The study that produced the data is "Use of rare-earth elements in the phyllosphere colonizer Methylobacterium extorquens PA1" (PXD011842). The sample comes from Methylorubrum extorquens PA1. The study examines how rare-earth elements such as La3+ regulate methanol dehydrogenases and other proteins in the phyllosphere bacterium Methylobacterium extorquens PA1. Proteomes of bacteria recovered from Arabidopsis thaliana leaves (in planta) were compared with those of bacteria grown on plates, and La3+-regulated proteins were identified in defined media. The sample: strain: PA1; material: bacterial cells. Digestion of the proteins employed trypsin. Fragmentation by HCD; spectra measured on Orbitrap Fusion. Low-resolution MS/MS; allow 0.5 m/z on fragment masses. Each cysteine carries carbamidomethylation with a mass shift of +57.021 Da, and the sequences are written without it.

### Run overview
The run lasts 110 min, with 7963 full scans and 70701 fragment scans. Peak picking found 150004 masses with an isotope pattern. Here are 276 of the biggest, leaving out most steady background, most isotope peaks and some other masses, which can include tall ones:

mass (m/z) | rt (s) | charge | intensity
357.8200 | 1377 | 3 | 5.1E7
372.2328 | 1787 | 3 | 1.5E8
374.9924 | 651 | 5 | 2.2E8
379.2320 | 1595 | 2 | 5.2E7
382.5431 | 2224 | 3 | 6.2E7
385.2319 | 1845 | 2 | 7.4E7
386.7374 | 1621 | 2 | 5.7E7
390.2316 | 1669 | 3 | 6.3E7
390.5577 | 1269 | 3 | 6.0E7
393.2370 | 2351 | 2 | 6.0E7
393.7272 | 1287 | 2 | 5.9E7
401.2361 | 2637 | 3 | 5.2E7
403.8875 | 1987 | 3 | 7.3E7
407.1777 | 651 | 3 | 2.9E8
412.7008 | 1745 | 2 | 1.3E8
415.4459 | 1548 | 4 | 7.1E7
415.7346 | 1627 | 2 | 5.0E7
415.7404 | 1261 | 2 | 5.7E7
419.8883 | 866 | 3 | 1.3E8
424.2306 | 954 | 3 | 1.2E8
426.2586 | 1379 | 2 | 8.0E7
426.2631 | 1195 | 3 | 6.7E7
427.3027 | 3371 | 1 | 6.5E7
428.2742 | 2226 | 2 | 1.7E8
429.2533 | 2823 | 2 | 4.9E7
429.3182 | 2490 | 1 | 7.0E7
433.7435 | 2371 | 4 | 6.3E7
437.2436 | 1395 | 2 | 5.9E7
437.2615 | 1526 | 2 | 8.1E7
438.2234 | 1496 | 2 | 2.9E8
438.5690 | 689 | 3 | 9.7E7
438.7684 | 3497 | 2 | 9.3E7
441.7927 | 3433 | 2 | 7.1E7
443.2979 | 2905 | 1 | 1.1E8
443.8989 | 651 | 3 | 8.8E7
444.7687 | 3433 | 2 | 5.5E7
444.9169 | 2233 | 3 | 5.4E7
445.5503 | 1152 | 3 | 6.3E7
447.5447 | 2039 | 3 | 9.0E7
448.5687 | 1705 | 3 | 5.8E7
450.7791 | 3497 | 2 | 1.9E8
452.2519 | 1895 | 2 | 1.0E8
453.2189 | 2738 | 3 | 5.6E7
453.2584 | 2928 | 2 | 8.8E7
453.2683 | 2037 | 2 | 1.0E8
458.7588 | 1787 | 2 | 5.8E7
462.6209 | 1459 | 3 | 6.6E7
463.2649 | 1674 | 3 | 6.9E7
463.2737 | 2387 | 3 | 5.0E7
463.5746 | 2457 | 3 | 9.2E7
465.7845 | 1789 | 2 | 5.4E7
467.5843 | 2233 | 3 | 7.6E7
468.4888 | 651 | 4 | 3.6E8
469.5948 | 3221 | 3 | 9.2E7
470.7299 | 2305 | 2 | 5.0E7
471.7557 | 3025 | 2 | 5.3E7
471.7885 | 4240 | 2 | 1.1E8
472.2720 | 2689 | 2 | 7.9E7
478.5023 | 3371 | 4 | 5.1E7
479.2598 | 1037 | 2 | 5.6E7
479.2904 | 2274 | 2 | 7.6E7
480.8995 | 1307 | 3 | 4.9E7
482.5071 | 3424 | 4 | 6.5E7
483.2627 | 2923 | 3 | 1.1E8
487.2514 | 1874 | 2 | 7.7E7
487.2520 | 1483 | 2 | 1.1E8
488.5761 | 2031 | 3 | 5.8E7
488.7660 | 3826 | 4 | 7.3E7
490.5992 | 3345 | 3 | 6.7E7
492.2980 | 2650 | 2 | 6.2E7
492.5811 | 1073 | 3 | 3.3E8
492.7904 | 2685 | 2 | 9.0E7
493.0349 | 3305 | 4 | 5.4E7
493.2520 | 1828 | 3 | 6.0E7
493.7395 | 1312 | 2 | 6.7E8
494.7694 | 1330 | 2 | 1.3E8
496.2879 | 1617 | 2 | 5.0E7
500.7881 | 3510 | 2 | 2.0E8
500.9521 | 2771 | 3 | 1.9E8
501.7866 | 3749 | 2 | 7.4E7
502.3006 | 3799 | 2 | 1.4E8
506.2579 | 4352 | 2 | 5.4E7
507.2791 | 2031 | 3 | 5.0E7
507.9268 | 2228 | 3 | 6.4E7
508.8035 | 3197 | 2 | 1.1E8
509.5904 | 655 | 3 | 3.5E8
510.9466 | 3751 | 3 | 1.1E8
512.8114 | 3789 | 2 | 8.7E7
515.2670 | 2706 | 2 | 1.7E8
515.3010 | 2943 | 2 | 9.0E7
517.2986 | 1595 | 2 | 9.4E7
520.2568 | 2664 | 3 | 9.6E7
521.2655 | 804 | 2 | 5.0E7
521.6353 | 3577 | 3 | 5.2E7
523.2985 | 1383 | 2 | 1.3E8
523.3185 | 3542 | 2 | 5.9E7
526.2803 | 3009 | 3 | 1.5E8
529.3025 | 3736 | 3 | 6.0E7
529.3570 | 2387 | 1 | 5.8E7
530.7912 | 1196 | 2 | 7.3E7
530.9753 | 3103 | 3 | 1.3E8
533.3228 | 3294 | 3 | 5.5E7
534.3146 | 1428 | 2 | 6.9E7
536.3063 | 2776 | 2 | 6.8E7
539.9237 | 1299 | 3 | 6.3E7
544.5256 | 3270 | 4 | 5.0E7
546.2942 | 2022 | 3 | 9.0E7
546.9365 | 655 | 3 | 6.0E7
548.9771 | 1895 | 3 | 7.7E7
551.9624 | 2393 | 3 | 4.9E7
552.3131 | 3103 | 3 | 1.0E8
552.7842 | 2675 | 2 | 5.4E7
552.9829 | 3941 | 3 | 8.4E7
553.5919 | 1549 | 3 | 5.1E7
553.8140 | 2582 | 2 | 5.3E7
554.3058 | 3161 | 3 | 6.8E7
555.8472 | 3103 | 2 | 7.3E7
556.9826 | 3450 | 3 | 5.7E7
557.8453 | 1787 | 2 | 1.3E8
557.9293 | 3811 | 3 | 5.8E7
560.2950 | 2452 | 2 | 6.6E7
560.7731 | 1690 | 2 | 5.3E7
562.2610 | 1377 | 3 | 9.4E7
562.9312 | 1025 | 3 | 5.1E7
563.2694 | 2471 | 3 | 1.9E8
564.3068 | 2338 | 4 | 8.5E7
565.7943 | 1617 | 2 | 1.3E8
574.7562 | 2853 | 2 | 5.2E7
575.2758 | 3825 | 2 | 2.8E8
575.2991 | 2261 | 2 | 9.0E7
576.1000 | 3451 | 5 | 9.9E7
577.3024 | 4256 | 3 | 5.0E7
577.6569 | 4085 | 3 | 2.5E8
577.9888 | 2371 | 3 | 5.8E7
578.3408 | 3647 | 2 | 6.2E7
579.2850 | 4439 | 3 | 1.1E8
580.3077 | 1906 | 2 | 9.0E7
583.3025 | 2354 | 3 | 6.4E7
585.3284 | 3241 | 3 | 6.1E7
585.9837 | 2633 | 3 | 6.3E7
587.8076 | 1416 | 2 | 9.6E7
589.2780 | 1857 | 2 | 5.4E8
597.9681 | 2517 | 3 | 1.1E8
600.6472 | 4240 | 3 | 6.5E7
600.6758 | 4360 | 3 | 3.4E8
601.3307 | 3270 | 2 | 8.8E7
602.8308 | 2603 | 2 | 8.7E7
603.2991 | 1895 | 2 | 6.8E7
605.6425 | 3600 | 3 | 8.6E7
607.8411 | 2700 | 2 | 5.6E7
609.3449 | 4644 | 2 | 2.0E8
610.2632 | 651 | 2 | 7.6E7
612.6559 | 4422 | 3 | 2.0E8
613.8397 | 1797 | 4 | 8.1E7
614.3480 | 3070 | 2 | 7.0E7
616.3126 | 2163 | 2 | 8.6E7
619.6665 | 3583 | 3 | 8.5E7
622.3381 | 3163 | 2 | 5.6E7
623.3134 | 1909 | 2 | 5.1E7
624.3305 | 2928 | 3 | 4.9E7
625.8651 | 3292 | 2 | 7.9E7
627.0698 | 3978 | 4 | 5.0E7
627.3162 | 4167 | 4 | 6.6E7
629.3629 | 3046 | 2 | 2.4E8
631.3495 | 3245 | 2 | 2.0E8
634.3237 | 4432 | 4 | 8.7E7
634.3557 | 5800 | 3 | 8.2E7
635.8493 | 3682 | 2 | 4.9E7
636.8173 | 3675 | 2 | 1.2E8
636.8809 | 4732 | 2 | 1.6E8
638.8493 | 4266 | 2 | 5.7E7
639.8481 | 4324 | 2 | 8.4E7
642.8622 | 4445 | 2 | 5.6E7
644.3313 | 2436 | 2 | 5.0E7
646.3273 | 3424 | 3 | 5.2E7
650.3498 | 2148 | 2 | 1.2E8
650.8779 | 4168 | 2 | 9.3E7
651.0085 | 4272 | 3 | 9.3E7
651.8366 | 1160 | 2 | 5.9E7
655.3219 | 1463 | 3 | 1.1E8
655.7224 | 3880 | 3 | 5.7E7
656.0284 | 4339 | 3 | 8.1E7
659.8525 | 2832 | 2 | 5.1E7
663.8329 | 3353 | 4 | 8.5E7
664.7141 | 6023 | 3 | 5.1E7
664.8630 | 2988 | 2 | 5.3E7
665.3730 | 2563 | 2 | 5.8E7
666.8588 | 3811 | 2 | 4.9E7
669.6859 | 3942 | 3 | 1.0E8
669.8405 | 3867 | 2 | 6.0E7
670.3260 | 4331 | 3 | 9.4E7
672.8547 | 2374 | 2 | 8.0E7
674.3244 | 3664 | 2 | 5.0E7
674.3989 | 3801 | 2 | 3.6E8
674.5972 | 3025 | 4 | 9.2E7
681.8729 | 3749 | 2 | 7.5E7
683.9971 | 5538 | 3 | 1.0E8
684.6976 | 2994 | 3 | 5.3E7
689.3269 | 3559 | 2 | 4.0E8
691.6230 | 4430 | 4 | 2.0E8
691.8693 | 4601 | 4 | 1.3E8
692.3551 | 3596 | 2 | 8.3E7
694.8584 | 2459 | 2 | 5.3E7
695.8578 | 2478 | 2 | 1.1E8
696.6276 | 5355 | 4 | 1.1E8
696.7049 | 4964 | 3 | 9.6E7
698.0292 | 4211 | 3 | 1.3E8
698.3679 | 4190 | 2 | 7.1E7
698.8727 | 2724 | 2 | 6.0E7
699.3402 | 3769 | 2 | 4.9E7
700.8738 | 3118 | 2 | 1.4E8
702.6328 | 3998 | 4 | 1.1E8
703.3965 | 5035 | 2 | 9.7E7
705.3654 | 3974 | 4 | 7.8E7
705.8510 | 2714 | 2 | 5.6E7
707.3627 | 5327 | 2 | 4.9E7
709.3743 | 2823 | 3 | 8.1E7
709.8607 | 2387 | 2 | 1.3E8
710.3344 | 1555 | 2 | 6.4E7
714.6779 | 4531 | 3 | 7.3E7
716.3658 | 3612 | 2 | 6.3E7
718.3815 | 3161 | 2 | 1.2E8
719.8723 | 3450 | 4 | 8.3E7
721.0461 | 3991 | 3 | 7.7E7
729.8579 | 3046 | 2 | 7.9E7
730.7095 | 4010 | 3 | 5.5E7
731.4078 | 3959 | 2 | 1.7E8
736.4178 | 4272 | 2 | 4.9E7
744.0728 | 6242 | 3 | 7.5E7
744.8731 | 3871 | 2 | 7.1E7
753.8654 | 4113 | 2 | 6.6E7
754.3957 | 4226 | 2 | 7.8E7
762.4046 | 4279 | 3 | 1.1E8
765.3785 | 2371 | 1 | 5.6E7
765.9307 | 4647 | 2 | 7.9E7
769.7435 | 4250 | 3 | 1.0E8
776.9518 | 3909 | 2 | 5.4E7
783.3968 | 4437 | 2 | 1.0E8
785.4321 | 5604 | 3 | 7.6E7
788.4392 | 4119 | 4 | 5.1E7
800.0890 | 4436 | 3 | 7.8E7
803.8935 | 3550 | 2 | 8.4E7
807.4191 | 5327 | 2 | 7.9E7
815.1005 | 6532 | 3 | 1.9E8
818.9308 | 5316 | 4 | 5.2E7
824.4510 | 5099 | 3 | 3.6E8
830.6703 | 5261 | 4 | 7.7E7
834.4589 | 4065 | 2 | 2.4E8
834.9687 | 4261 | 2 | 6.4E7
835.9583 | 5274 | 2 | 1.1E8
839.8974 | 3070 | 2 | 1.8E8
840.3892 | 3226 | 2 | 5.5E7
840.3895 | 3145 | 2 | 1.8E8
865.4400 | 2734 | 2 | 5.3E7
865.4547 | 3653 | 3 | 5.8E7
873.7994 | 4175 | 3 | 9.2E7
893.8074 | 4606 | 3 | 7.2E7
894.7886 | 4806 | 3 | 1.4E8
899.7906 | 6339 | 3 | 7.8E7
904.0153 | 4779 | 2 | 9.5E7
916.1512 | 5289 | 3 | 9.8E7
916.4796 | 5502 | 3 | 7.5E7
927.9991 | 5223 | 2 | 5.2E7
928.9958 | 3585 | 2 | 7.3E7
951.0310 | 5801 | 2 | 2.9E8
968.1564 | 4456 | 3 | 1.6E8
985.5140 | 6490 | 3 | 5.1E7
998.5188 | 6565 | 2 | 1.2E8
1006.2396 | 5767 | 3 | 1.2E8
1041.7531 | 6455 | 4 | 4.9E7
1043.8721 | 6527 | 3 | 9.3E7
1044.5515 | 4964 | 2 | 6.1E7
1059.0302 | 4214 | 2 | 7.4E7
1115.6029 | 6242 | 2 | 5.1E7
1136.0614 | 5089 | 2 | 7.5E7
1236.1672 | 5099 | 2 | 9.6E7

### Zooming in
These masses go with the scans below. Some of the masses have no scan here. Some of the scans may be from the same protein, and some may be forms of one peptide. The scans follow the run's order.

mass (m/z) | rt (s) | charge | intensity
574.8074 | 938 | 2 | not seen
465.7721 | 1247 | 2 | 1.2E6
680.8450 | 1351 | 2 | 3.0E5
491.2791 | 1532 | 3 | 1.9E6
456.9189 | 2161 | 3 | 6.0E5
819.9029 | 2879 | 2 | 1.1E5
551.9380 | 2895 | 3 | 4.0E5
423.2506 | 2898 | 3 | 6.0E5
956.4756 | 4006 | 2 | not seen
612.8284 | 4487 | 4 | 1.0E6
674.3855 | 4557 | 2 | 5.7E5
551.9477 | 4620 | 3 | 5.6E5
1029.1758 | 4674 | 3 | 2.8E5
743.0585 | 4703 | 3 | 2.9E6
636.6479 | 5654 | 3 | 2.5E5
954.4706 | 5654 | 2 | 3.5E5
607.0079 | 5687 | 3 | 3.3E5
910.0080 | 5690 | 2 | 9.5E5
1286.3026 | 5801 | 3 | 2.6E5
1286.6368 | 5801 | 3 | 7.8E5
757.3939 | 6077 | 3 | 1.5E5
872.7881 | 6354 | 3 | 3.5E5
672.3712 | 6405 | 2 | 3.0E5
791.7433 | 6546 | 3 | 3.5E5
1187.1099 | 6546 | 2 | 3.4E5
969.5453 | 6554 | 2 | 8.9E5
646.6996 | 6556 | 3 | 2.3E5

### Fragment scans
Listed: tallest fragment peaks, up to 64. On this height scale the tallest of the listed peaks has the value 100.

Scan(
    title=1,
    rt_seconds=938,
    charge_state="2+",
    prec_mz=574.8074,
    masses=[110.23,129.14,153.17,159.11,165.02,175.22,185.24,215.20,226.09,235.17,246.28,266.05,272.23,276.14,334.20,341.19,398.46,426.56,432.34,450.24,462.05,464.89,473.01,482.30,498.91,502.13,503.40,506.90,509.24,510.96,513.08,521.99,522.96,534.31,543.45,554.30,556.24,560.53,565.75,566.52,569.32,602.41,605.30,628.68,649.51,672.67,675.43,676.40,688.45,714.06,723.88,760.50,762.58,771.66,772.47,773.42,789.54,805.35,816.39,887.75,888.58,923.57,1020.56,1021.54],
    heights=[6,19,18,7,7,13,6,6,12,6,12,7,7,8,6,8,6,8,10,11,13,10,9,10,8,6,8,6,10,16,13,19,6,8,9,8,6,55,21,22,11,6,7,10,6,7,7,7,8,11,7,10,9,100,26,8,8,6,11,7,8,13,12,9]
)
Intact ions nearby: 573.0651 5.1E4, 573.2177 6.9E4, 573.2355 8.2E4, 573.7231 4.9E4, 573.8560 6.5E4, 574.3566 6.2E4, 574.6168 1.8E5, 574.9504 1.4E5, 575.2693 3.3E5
Fragment ions: y1 +R (175.22) | y5 (602.41) | y7 +SA (760.50) | y8 +Y (923.57) | y9 +P (1020.56) | y9++ (510.96) | b2 +KP (226.09) | b6 (675.43) | y2-NH3 (215.20) | precursor-H2O++ (565.75) | y9 M+1 (1021.54)
Top hit: KPYSAQELGR
P(correct): 85%

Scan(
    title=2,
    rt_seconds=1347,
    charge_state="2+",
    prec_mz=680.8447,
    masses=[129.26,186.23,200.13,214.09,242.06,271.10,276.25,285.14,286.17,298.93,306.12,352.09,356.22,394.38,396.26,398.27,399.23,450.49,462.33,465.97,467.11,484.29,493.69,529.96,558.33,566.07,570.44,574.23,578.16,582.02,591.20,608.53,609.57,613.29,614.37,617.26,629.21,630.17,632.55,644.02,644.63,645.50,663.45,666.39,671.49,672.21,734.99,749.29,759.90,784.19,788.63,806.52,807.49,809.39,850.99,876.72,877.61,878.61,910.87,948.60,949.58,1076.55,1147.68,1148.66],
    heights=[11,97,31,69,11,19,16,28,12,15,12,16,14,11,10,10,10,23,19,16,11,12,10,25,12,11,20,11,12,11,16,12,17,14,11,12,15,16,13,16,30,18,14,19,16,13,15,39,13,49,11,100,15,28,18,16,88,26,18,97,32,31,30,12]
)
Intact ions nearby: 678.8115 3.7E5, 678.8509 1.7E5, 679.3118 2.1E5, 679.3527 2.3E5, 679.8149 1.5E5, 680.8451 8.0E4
Fragment ions: y2 +TR (276.25) | y4 +SV (462.33) | y5 +E (591.20) | y7 +GT (749.29) | y8 +G (806.52) | y9 +A (877.61) | y10 +A (948.60) | y11 +Q (1076.55) | y12 +A (1147.68) | b2 +NV (214.09) | b3 +A (285.14) | b5 +QA (484.29) | b4-NH3 (396.26) | a2 (186.23) | precursor-H2O++ (672.21) | y8 M+1 (807.49) | y9 M+1 (878.61) | y10 M+1 (949.58) | y12 M+1 (1148.66)
Top hit: NVAQAAGGTESVTR
P(correct): 99%

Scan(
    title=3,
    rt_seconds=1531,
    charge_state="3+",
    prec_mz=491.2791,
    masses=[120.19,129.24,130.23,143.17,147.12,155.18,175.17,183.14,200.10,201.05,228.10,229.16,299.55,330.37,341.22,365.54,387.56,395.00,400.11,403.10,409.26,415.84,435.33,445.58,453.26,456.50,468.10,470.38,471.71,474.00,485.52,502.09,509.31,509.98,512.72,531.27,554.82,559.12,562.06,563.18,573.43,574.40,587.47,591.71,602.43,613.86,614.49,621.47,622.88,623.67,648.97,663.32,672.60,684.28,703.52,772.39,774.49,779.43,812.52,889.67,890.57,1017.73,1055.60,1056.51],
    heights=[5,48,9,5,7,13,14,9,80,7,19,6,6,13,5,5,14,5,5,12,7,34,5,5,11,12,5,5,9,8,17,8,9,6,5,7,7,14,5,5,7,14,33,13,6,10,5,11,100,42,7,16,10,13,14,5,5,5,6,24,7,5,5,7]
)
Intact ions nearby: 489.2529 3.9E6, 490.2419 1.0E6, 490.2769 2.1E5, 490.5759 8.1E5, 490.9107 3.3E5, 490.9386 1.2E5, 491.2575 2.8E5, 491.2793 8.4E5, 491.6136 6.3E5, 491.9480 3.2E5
Fragment ions: y1 +R (175.17) | y3 +ID (403.10) | y4 +K (531.27) | y5 +A (602.43) | y6 +T (703.52) | y7 +A (774.49) | y7++ (387.56) | y8 +D (889.67) | y8++ (445.58) | y9 +K (1017.73) | y9++ (509.31) | y10++ +V (559.12) | y11++ +G (587.47) | y12++ +A (622.88) | y12+++ (415.84) | b2 +NI (228.10) | b10++ (471.71) | b12++ +KI (591.71) | y12-H2O++ (613.86) | a2 (200.10) | precursor-H2O+++ (485.52) | y8 M+1 (890.57)
Top hit: NIAGVKDATAKIDR
P(correct): 99%

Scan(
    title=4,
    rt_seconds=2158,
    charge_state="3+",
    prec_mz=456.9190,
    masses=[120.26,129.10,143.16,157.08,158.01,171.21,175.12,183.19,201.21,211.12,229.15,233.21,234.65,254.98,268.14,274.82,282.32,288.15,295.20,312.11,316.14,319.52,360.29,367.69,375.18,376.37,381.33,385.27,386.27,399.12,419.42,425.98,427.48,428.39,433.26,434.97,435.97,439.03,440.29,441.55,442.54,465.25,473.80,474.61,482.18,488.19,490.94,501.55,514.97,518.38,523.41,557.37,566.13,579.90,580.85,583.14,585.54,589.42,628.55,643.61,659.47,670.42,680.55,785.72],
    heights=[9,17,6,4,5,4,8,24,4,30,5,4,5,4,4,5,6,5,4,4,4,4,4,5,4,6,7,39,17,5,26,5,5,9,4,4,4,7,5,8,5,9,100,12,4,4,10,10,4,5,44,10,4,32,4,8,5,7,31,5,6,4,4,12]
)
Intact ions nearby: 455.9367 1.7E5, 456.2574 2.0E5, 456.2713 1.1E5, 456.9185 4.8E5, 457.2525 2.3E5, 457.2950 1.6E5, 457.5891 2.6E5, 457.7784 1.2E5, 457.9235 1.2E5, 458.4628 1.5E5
Fragment ions: y1 +R (175.12) | y3 +CR (490.94) | y8++ (473.80) | y9++ +V (523.41) | y10++ +L (579.90) | y11++ +P (628.55) | y11+++ (419.42) | b2 +LP (211.12) | a2 (183.19)
Top hit: LPLVPATEGCRR
P(correct): 99%

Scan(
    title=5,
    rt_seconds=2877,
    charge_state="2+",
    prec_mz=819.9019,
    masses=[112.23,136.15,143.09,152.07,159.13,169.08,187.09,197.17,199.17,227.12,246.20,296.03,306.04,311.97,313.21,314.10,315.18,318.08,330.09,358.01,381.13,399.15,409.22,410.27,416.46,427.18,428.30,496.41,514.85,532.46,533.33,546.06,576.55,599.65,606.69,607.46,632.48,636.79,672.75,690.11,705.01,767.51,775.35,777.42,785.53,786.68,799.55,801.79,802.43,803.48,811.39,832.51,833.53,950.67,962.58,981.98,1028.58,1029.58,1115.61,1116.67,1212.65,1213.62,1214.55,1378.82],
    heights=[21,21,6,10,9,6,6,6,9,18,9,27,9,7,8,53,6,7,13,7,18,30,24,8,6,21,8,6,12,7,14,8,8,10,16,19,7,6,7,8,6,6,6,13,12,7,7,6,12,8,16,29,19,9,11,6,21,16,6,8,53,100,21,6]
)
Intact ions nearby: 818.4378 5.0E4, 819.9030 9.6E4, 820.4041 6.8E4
Fragment ions: y2 +AR (246.20) | y5 +AES (533.33) | y8 +PSD (832.51) | y10 +PV (1028.58) | y10++ (514.85) | y11 +S (1115.61) | y12 +P (1212.65) | b2 +PE (227.12) | b3 +S (314.10) | b4 +L (427.18) | b3-H2O (296.03) | b4-H2O (409.22) | a2 (199.17) | a5 (496.41) | b4-H2O M+1 (410.27) | b4 M+1 (428.30) | y8 M+1 (833.53) | y10 M+1 (1029.58)
Top hit: PESLPSPVPSDAESAR
P(correct): 99%

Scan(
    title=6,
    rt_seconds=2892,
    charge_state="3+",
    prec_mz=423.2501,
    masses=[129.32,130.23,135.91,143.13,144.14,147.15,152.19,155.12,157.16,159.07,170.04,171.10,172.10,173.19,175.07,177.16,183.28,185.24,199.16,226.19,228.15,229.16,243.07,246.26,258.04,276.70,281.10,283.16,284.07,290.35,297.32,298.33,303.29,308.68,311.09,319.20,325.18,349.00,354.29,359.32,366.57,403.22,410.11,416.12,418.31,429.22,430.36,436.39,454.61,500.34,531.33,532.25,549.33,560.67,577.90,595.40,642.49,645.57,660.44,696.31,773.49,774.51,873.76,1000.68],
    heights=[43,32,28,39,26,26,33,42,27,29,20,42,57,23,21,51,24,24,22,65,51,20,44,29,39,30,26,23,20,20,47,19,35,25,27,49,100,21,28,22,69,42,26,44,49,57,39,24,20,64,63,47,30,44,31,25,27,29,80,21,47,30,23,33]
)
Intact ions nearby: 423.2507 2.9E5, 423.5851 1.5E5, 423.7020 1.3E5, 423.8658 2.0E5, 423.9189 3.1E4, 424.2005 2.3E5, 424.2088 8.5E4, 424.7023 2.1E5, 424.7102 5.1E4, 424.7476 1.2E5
Fragment ions: y1 +K (147.15) | y2 +R (303.29) | y2++ (152.19) | y3 +D (418.31) | y4 +L (531.33) | y5 +E (660.44) | y6 +L (773.49) | y9 +GAV (1000.68) | y10++ +P (549.33) | y11++ +G (577.90) | b2 +LG (171.10) | b4 +PG (325.18) | a2 (143.13) | y6 M+1 (774.51)
Top hit: LGPGAVLELDRK
P(correct): 99%

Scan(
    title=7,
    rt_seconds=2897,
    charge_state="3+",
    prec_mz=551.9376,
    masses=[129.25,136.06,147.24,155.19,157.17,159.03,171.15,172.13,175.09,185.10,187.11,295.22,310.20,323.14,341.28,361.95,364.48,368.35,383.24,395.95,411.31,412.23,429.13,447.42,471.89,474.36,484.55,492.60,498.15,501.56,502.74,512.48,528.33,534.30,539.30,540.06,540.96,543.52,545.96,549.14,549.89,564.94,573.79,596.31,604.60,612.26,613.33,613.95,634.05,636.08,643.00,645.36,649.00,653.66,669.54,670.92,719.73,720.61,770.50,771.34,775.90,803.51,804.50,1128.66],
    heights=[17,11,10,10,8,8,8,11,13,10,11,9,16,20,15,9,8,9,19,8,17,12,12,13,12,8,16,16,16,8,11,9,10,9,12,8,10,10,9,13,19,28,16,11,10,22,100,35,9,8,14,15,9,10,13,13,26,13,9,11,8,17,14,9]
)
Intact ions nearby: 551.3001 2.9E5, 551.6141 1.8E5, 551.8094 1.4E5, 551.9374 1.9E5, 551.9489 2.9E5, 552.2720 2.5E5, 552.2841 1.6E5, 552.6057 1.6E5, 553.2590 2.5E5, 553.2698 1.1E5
Fragment ions: y1 +R (175.09) | y3 +AH (383.24) | y4 +D (498.15) | y5 +F (645.36) | y7 +SA (803.51) | y10 +PDL (1128.66) | y10++ (564.94) | y11++ +P (613.33) | y12++ +A (649.00) | b5 (429.13) | b13++ (636.08) | y2-NH3 (295.22) | b5-H2O (411.31) | a2 (172.13)
Top hit: QASAAPPDLSAFDAHR
P(correct): 99%

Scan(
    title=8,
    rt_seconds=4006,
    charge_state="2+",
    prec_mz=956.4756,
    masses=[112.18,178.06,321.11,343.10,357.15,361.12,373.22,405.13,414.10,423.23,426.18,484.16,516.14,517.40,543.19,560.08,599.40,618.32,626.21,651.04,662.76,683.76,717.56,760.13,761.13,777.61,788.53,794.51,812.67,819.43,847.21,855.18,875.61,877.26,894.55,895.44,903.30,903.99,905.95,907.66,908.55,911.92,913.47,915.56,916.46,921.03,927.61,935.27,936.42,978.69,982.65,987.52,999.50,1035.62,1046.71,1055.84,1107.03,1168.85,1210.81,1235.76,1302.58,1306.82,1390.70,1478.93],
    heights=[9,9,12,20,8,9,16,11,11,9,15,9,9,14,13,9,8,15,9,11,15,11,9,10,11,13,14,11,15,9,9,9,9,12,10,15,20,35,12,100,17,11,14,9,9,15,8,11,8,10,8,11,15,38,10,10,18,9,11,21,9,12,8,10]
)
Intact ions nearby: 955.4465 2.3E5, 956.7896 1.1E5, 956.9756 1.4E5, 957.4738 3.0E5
Fragment ions: y4 (373.22) | y9 (907.66) | y10 +A (978.69) | y11 +G (1035.62) | y13 +EA (1235.76) | y13++ (618.32) | y14 +A (1306.82) | y16 +TA (1478.93) | b2 +CC (321.11) | b18++ (903.99) | b10-H2O (987.52) | y9 M+1 (908.55)
Top hit: CCLTAAEAGAPPARLPGLS
P(correct): 99%

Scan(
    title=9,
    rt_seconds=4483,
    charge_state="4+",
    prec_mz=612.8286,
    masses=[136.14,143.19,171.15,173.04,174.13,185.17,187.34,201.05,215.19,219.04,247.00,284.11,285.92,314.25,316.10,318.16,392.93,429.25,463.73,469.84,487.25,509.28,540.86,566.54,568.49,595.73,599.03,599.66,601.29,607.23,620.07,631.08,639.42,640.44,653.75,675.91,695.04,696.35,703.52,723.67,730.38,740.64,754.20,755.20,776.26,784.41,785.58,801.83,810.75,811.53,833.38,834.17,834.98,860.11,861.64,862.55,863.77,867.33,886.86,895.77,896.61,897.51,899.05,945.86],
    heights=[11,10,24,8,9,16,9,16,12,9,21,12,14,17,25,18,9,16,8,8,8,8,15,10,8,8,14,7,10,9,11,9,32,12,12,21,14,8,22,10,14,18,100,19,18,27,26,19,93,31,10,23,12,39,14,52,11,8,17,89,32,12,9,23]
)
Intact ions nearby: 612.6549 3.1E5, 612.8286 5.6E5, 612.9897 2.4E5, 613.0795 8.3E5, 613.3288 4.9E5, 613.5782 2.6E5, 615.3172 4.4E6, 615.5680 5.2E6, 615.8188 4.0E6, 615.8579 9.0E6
Fragment ions: y4 (487.25) | y7 +PAE (784.41) | y7++ (392.93) | y11++ (639.42) | y12++ +Q (703.52) | y13++ +T (754.20) | y14++ +L (810.75) | y14+++ (540.86) | y15++ +V (860.11) | y16++ +A (895.77) | b2 +MD (247.00) | b3 +A (318.16) | b7 (730.38) | b14++ (776.26) | a2 (219.04)
Top hit: MDAELVAVLTQENHLPAEALKR
P(correct): 99%

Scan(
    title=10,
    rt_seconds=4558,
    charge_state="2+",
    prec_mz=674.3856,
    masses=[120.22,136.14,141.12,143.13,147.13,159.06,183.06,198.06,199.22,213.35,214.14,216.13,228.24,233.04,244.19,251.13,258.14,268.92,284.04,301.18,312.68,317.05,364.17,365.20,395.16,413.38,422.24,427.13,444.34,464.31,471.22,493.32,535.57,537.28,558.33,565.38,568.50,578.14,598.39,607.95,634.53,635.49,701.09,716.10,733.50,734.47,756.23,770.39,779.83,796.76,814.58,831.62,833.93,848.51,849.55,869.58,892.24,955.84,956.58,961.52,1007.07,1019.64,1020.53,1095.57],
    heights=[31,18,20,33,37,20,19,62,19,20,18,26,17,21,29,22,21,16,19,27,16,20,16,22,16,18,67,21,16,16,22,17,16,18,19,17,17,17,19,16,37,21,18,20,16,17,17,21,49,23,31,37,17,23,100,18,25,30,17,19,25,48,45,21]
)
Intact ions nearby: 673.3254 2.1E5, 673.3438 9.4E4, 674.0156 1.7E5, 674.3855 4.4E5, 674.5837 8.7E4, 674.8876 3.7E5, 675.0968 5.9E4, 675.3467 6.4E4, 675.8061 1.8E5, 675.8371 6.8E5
Fragment ions: y1 +K (147.13) | y3 +FA (365.20) | y4 +G (422.24) | y6 +VI (634.53) | y8 +SQ (849.55) | y10 +GL (1019.64) | b2 +GT (159.06) | b3 +G (216.13) | b2-H2O (141.12) | b3-H2O (198.06) | a4 (301.18) | Imm-F (120.22)
Top hit: GTGLGLSQVIGFAK
P(correct): 99%

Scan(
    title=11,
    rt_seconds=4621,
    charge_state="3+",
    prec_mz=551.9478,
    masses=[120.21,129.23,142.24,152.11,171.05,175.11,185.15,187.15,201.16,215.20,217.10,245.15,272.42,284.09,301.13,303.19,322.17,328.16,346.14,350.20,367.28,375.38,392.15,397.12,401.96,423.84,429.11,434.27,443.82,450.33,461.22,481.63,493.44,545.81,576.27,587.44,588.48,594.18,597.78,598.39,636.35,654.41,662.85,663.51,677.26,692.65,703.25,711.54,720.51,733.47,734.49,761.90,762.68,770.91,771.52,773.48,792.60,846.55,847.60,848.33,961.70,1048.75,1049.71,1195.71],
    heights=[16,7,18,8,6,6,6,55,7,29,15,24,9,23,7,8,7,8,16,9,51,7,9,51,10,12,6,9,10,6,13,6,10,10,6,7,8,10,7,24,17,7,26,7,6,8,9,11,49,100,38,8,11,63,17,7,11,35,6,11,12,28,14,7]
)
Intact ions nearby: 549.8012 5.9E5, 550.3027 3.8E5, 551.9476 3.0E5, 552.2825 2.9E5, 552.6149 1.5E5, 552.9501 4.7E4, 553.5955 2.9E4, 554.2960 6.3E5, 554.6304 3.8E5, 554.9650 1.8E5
Fragment ions: y2 +RK (303.19) | y2++ (152.11) | y3 +F (450.33) | y4 +W (636.35) | y5 +P (733.47) | y5++ (367.28) | y6 +L (846.55) | y6++ (423.84) | y7 +D (961.70) | y7++ (481.63) | y8 +S (1048.75) | y8+++ (350.20) | y9 +F (1195.71) | y9++ (598.39) | y10++ +E (662.85) | y11++ +D (720.51) | y12++ +T (770.91) | b2 +IT (215.20) | b8++ (461.22) | y1-H2O (129.23) | y11-H2O++ (711.54) | y12-H2O++ (761.90) | a2 (187.15) | Imm-F (120.21) | y5 M+1 (734.49) | y6 M+1 (847.60) | y8 M+1 (1049.71)
Top hit: ITDEFSDLPWFRK
P(correct): 99%

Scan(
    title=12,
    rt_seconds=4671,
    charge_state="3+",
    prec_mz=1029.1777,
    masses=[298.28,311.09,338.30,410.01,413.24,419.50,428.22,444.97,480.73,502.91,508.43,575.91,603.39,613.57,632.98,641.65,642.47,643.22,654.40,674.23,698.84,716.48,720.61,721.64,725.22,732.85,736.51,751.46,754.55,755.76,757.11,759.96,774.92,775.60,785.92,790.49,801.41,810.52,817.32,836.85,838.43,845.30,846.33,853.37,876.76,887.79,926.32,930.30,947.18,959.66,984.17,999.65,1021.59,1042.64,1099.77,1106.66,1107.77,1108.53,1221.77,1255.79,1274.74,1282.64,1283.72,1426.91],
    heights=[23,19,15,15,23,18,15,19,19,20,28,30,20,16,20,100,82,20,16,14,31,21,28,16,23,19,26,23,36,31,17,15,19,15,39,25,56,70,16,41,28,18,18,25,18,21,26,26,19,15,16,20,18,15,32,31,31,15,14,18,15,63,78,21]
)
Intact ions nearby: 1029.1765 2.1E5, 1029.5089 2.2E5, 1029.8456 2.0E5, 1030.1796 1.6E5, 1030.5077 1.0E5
Fragment ions: y2 +YR (338.30) | y4 +AV (508.43) | y7 +SEE (853.37) | y12 (1282.64) | b6 (603.39) | b7 +A (674.23) | b9 +ER (959.66) | b10 +F (1106.66) | b12 +PA (1274.74) | b14++ +ED (759.96) | b15++ +T (810.52) | b16++ +A (846.33) | b15-H2O++ (801.41) | y15-H2O++ or a8 (775.60)
Top hit: YALAALAERFPAEDTAIPSGTSSEEAVYR
P(correct): 90%

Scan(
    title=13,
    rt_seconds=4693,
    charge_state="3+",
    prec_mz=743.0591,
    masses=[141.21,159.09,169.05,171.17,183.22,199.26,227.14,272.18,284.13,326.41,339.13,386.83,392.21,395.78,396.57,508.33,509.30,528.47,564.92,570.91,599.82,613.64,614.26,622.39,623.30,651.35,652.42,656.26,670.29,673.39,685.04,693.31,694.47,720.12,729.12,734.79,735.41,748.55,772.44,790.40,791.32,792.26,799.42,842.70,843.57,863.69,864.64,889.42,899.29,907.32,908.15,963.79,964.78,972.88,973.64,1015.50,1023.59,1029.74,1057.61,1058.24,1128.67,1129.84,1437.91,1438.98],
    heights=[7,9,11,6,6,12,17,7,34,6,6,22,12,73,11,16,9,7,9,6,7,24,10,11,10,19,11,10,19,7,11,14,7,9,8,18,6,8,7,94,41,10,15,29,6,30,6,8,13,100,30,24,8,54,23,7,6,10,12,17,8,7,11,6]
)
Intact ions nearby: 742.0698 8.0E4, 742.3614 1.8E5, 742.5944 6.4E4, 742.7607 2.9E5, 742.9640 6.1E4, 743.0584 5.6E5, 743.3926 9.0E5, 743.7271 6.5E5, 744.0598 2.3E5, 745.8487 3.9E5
Fragment ions: y3 +GCR (392.21) | y5 +TE (622.39) | y6 +A (693.31) | y7 +P (790.40) | y7++ (395.78) | y8 +V (889.42) | y12++ (685.04) | y13++ +V (734.79) | y14++ +E (799.42) | y15++ +E (863.69) | y16++ +S (907.32) | y17++ +M (972.88) | y19++ +GL (1057.61) | b2 +LG (171.17) | b3 +L (284.13) | b9 (1015.50) | b9++ (508.33) | b10 +L (1128.67) | b10++ (564.92) | b11++ +P (613.64) | b12++ +L (670.29) | b13 +V (1437.91) | y7-H2O (772.44) | y6 M+1 (694.47) | y7 M+1 (791.32) | b13 M+1 (1438.98)
Top hit: LGLMSEEVRLPLVPATEGCR
P(correct): 99%

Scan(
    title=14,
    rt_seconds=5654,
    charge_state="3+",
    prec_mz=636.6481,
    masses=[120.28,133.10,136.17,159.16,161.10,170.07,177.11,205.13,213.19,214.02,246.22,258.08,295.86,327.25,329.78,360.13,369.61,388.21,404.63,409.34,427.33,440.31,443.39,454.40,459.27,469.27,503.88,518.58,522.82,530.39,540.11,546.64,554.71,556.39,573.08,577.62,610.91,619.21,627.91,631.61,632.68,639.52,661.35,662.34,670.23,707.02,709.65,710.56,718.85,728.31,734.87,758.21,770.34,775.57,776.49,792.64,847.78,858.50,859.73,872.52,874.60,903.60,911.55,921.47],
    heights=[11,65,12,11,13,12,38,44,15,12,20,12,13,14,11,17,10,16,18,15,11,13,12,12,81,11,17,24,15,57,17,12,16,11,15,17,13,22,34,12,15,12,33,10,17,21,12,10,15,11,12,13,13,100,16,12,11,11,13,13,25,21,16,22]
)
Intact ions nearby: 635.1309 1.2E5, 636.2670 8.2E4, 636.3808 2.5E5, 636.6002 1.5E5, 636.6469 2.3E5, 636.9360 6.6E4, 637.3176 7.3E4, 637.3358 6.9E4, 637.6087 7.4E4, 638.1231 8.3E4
Fragment ions: y2 +AR (246.22) | y3 +N (360.13) | y4 +V (459.27) | y5 +A (530.39) | y6 +M (661.35) | y7 +N (775.57) | y8 +V (874.60) | b3 +ADA (258.08) | b9 (921.47) | b4-H2O (327.25) | a2 (159.16) | Imm-F (120.28) | y6 M+1 (662.34) | y7 M+1 (776.49)
Top hit: ADASQFETALVNMAVNAR
P(correct): 99%

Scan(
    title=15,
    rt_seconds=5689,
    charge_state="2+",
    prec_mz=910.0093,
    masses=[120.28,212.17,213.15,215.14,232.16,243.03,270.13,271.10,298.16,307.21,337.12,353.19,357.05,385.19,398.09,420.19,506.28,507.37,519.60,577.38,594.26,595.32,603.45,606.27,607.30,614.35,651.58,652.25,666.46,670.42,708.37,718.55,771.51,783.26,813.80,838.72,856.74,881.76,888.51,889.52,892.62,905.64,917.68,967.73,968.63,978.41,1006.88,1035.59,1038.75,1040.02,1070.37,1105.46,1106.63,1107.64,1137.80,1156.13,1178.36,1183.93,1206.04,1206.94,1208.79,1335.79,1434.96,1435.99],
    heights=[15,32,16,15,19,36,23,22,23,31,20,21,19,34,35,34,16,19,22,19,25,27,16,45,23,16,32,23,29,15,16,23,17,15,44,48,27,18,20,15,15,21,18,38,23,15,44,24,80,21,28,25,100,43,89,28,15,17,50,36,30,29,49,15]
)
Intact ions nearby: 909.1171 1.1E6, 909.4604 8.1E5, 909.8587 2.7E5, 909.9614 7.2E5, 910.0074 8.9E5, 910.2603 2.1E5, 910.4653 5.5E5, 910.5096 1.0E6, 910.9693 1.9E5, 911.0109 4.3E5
Fragment ions: y2 +GR (232.16) | y8 (838.72) | y9 +E (967.73) | y10 +A (1038.75) | y11 +V (1137.80) | y12 +A (1208.79) | y14 +PE (1434.96) | b4 (385.19) | y2-NH3 (215.14) | b6-NH3 (594.26) | y9 M+1 (968.63) | y14 M+1 (1435.99)
Top hit: AAQNPEAVAEPVLALLGR
P(correct): 90%

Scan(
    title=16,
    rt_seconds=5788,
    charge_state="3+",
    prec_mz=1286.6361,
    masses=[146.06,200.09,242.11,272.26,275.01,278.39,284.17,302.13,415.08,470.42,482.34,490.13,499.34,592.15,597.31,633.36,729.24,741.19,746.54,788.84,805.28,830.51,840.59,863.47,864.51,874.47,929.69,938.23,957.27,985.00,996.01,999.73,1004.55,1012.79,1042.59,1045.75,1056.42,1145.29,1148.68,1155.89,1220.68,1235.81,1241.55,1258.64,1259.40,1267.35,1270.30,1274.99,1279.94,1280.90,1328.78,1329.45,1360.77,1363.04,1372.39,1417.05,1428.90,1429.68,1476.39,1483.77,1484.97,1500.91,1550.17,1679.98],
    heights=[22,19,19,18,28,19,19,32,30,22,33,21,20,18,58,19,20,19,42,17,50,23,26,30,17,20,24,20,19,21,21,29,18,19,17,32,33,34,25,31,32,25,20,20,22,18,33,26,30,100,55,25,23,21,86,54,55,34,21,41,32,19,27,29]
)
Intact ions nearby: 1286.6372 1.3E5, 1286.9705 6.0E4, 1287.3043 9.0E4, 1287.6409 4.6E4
Fragment ions: y2 +PR (272.26) | y9 (929.69) | y10 +I (1042.59) | y21++ (1056.42) | y25++ (1235.81) | y28++ +SGE (1372.39) | y29++ +L (1428.90) | y36+++ (1220.68) | b2 +QA (200.09) | b5 +LGE (499.34) | b8 +DFI (874.47) | b6-NH3 (597.31) | y12 or b12 (1259.40) | y27++ or b27++ (1328.78) | precursor-H2O+++ (1280.90)
Top hit: QALGEDFIQLSGEDATALGFNAHGGVGCISVVSN[Deamidated]VAPR
P(correct): 80%

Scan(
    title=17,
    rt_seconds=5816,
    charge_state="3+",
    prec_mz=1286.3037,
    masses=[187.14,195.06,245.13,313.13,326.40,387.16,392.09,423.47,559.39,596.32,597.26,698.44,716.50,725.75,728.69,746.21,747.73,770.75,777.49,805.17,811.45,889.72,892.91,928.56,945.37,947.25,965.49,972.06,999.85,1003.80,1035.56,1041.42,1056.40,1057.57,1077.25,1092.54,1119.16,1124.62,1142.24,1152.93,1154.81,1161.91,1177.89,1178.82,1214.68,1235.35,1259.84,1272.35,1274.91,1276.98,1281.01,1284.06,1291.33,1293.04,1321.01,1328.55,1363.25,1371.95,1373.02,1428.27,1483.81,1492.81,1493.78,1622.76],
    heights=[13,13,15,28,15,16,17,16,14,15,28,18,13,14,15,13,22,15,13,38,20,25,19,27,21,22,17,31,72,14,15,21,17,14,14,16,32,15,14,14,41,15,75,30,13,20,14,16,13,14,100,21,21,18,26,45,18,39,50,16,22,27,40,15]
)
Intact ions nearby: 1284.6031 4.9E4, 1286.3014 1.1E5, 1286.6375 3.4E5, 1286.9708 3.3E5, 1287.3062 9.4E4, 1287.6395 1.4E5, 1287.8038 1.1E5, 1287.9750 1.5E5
Fragment ions: y9 (928.56) | y10 +I (1041.42) | y16++ (805.17) | y20++ (999.85) | y21++ +L (1056.40) | y23++ +TA (1142.24) | y24++ +A (1177.89) | y25++ +D (1235.35) | y28++ +SGE (1371.95) | y29++ +L (1428.27) | y32++ +FIQ (1622.76) | b3 +QAL (313.13) | b6-H2O (596.32) | b6-NH3 (597.26) | b27++ or y27++ (1328.55)
Top hit: QALGEDFIQLSGEDATALGFNAHGGVGCISVVSNVAPR
P(correct): 90%

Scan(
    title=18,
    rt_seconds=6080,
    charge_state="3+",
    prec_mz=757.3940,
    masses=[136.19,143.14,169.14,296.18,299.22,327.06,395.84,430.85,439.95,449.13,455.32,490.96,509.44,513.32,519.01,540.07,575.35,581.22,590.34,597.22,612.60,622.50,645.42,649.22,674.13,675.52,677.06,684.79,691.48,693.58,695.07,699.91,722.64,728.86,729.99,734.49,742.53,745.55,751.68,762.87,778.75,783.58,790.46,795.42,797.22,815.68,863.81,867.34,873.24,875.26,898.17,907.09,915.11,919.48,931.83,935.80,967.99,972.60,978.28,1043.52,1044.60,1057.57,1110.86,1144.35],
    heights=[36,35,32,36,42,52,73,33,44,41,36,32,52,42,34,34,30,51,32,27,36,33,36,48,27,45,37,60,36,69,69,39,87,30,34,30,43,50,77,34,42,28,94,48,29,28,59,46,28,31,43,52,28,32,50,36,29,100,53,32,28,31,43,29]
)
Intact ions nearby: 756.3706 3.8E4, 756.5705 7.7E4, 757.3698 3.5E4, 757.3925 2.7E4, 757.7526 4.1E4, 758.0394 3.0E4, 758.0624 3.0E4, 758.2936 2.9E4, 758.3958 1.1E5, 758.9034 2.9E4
Relative to scan 13, this peptide measures about 43.00 Da heavier. The peaks in common include scan 13's y5, y6, y7, y13++, y15++, y16++, y17++ and y19++. Moved by the same mass, divided by the ion's charge: that scan's b12++ to 691.48.
Fragment ions: y5 (622.50) | y6 +A (693.58) | y7 +P (790.46) | y13++ (734.49) | y15++ +EE (863.81) | y16++ +S (907.09) | y17++ +M (972.60) | y19++ +GL (1057.57) | b6 (674.13) | b12++ (691.48) | a3 (299.22) | precursor-H2O+++ (751.68)
Top hit: [Carbamyl]-LGLMSEEVRLPLVPATEGCR
P(correct): 85%

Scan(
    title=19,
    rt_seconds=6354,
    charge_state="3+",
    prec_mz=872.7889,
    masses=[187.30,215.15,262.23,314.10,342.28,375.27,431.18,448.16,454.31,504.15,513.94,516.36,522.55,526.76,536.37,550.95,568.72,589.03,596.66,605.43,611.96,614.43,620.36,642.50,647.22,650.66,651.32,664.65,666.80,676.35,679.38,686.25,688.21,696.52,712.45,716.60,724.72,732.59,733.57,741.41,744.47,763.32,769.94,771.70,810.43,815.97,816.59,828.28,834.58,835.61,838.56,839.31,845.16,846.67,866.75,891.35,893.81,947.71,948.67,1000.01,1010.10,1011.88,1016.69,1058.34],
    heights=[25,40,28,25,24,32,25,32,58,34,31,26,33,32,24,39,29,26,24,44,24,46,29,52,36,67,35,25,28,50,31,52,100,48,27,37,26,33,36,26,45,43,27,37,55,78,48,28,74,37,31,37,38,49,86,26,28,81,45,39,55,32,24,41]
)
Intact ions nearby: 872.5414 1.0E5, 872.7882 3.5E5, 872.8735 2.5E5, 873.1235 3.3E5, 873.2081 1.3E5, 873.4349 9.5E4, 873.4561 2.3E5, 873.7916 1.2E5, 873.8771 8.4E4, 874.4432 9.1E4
Fragment ions: y2 +SR (262.23) | y3 +L (375.27) | y4 +E (504.15) | y5 +T (605.43) | y6 +A (676.35) | y7 +S (763.32) | y8 +A (834.58) | y9 +L (947.71) | b2 +TI (215.15) | b15++ (651.32) | b16++ +A (686.25) | a2 or b4++ (187.30) | precursor-H2O+++ (866.75) | y9 M+1 (948.67)
Top hit: TIASVAGAAEETGAAAAQVLASATELSR
P(correct): 90%

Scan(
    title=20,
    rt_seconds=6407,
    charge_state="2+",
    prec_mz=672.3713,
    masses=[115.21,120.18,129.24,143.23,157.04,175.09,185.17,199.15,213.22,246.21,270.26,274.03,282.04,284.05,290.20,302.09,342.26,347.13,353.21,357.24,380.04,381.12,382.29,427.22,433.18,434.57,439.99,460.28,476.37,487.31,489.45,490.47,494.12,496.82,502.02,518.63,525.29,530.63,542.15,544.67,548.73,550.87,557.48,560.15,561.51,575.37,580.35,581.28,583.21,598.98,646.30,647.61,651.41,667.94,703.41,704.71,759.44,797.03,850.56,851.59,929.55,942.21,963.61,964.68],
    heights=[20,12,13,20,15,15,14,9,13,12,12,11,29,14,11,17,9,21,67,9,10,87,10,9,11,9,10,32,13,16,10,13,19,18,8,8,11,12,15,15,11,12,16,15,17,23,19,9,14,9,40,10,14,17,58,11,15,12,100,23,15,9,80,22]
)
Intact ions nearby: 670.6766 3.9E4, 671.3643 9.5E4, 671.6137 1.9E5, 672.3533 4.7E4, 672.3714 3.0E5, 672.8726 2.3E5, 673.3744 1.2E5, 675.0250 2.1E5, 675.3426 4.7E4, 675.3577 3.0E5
Fragment ions: y1 +R (175.09) | y2 +A (246.21) | y3 +T (347.13) | y4 +I (460.28) | y5 +D (575.37) | y6 +Q (703.41) | y7 +F (850.56) | y8 +L (963.61) | b3 +[Gln->pyro-Glu]-QVA (282.04) | b4 +V (381.12) | b5 +L (494.12) | y1-H2O (157.04) | b5-H2O (476.37) | a4 (353.21) | Imm-F (120.18) | b4 M+1 (382.29) | y7 M+1 (851.59) | y8 M+1 (964.68)
Top hit: [Gln->pyro-Glu]-QVAVLFQDITAR
P(correct): 99%

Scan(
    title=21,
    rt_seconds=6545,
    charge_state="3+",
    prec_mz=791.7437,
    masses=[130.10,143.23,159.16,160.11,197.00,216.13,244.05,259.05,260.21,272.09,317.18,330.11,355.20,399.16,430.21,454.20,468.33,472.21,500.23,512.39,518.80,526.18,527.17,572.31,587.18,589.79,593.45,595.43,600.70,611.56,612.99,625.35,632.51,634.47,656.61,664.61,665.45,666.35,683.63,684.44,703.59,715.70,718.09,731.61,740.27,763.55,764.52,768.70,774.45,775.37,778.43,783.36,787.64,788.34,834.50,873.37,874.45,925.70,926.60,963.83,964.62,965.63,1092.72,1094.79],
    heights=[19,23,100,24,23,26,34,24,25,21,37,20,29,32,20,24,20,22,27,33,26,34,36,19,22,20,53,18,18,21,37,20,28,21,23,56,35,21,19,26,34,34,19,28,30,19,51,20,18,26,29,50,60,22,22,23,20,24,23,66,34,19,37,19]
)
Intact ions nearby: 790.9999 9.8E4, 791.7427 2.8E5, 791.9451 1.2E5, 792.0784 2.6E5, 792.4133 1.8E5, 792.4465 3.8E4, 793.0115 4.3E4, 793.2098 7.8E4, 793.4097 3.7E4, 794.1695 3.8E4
Fragment ions: y2 +LK (260.21) | y3 +G (317.18) | y4 +L (430.21) | y5 +Y (593.45) | y6 +A (664.61) | y7 +V (763.55) | y8 +A (834.50) | y9 +E (963.83) | y10 +E (1092.72) | b2 +AA (143.23) | b5 +VEE (500.23) | b9 (925.70) | y1-NH3 (130.10) | b12-H2O++ (632.51) | Imm-W (159.16)
Top hit: AAVEEAPAWIGWEEAVAYLGLK
P(correct): 99%

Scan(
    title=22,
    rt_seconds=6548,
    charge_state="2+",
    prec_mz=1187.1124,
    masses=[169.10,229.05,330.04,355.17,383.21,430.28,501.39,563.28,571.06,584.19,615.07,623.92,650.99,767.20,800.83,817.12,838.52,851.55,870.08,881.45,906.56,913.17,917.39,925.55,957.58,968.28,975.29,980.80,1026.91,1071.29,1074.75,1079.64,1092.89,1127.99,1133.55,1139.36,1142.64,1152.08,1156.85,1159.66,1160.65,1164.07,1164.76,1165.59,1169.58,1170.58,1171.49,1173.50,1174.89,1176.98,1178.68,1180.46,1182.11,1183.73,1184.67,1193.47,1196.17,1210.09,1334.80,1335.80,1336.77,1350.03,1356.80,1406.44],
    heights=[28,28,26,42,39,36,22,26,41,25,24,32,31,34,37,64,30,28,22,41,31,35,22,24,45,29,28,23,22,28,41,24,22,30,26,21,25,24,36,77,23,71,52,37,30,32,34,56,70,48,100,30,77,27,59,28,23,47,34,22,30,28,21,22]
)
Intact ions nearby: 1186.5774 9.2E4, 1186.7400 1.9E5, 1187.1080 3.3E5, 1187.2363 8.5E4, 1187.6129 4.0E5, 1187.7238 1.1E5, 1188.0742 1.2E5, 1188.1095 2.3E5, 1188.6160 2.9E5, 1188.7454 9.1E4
Fragment ions: y4 (430.28) | y21++ (1152.08) | b6 (571.06) | b9 +PAW (925.55) | y21-H2O++ (1142.64)
Top hit: AAVEEAPAWIGWEEAVAYLGLK
P(correct): 90%

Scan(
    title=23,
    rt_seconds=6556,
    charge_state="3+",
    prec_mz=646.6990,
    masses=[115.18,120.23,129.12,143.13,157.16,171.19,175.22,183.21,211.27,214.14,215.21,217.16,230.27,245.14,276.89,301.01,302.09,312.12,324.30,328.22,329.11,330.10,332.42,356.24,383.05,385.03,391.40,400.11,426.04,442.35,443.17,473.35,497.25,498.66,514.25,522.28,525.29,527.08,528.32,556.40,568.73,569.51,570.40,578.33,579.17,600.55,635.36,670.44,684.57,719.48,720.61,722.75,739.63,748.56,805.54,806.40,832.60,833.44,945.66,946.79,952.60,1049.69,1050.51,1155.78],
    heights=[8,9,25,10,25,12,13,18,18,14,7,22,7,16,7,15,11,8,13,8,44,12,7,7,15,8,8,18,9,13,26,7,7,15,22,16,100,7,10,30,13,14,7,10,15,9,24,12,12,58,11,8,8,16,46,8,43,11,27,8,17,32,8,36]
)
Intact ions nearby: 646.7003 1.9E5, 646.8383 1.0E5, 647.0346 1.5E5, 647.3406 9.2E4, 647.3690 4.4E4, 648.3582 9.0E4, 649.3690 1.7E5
Fragment ions: y1 +R (175.22) | y3 +PG (329.11) | y4 +I (442.35) | y5 +N (556.40) | y6 +Y (719.48) | y7 +I (832.60) | y8 +I (945.66) | y8++ (473.35) | y10 +PI (1155.78) | y10++ (578.33) | y11++ +I (635.36) | y14++ +AVG (748.56) | b1 +[Carbamyl]-A (115.18) | b3 +VN (328.22) | b4 +D (443.17) | b5 +A (514.25) | b7 +VG (670.44) | b15++ (805.54) | y1-H2O (157.16) | y14-H2O++ (739.63) | b2 or y2-H2O (214.14) | y6 M+1 (720.61) | y7 M+1 (833.44) | y8 M+1 (946.79)
Top hit: [Carbamyl]-AVNDAVGIPIIIYNIPGR
P(correct): 85%

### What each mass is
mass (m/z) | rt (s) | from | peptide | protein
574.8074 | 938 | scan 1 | KPYSAQELGR | histidine kinase (A0AAX3WCC5)
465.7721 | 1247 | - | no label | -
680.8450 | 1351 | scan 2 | NVAQAAGGTESVTR | MCP four helix bundle domain-containing protein (A0AAX3WGL5)
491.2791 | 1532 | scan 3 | NIAGVKDATAKIDR | dapA
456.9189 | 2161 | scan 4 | LPLVPATEGCRR | dapA
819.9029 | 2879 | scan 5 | PESLPSPVPSDAESAR | histidine kinase (A0AAX3WCC5)
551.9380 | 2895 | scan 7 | QASAAPPDLSAFDAHR | DUF1186 domain-containing protein (A0AAX3WJG3)
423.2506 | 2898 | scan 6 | LGPGAVLELDRK | fliY
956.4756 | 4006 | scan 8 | CCLTAAEAGAPPARLPGLS | DUF1186 domain-containing protein (A0AAX3WJG3)
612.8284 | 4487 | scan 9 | MDAELVAVLTQENHLPAEALKR | DUF1186 domain-containing protein (A0AAX3WJG3)
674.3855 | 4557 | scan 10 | GTGLGLSQVIGFAK | histidine kinase (A0AAX3WCC5)
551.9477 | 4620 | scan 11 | ITDEFSDLPWFRK | DUF1186 domain-containing protein (A0AAX3WJG3)
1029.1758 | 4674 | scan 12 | YALAALAERFPAEDTAIPSGTSSEEAVYR | histidine kinase (A0AAX3WCC5)
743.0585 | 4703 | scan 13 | LGLMSEEVRLPLVPATEGCR | dapA
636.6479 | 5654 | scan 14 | ADASQFETALVNMAVNAR | histidine kinase (A0AAX3WCC5)
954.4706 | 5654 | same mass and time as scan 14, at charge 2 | ADASQFETALVNMAVNAR | histidine kinase (A0AAX3WCC5)
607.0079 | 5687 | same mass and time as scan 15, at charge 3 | AAQNPEAVAEPVLALLGR | a variant or close relative of DUF1186 domain-containing protein (A0AAX3WJG3)
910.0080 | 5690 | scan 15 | AAQNPEAVAEPVLALLGR | a variant or close relative of DUF1186 domain-containing protein (A0AAX3WJG3)
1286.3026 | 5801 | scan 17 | QALGEDFIQLSGEDATALGFNAHGGVGCISVVSNVAPR | dapA
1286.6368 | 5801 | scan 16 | QALGEDFIQLSGEDATALGFNAHGGVGCISVVSN[Deamidated]VAPR (uncertain) | dapA, if the peptide is right
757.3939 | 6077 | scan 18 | [Carbamyl]-LGLMSEEVRLPLVPATEGCR | dapA
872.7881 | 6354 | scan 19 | TIASVAGAAEETGAAAAQVLASATELSR | MCP four helix bundle domain-containing protein (A0AAX3WGL5)
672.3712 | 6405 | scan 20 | [Gln->pyro-Glu]-QVAVLFQDITAR | histidine kinase (A0AAX3WCC5)
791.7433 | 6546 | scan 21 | AAVEEAPAWIGWEEAVAYLGLK | DUF1186 domain-containing protein (A0AAX3WJG3)
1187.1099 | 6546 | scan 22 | AAVEEAPAWIGWEEAVAYLGLK | DUF1186 domain-containing protein (A0AAX3WJG3)
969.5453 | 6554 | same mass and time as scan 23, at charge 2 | [Carbamyl]-AVNDAVGIPIIIYNIPGR | dapA
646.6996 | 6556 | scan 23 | [Carbamyl]-AVNDAVGIPIIIYNIPGR | dapA

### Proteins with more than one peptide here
- Scans 1, 5, 10, 12, 14 and 20: 6 peptides of histidine kinase (KEC54_22770, A0AAX3WCC5, Methylorubrum extorquens). These scans cover residues 2-17, 70-98, 253-264, 516-533, 598-611 and 757-766 of its 783 residues.
- Scans 2 and 19: 2 peptides of MCP four helix bundle domain-containing protein (KEC54_22855, A0AAX3WGL5, Methylorubrum extorquens). These scans cover residues 501-542 of its 561 residues.
- Scans 3, 4, 13, 17, 18 and 23: 5 peptides of 4-hydroxy-tetrahydrodipicolinate synthase (dapA, A0AAX3WB87, Methylorubrum extorquens). These scans cover residues 126-143, 161-174, 180-217 and 264-284 of its 296 residues. Scan 16 may belong here too.
- Scans 7, 8, 9, 11, 15, 21 and 22: 6 peptides of DUF1186 domain-containing protein (KEC54_09360, A0AAX3WJG3, Methylorubrum extorquens) or of its close relatives.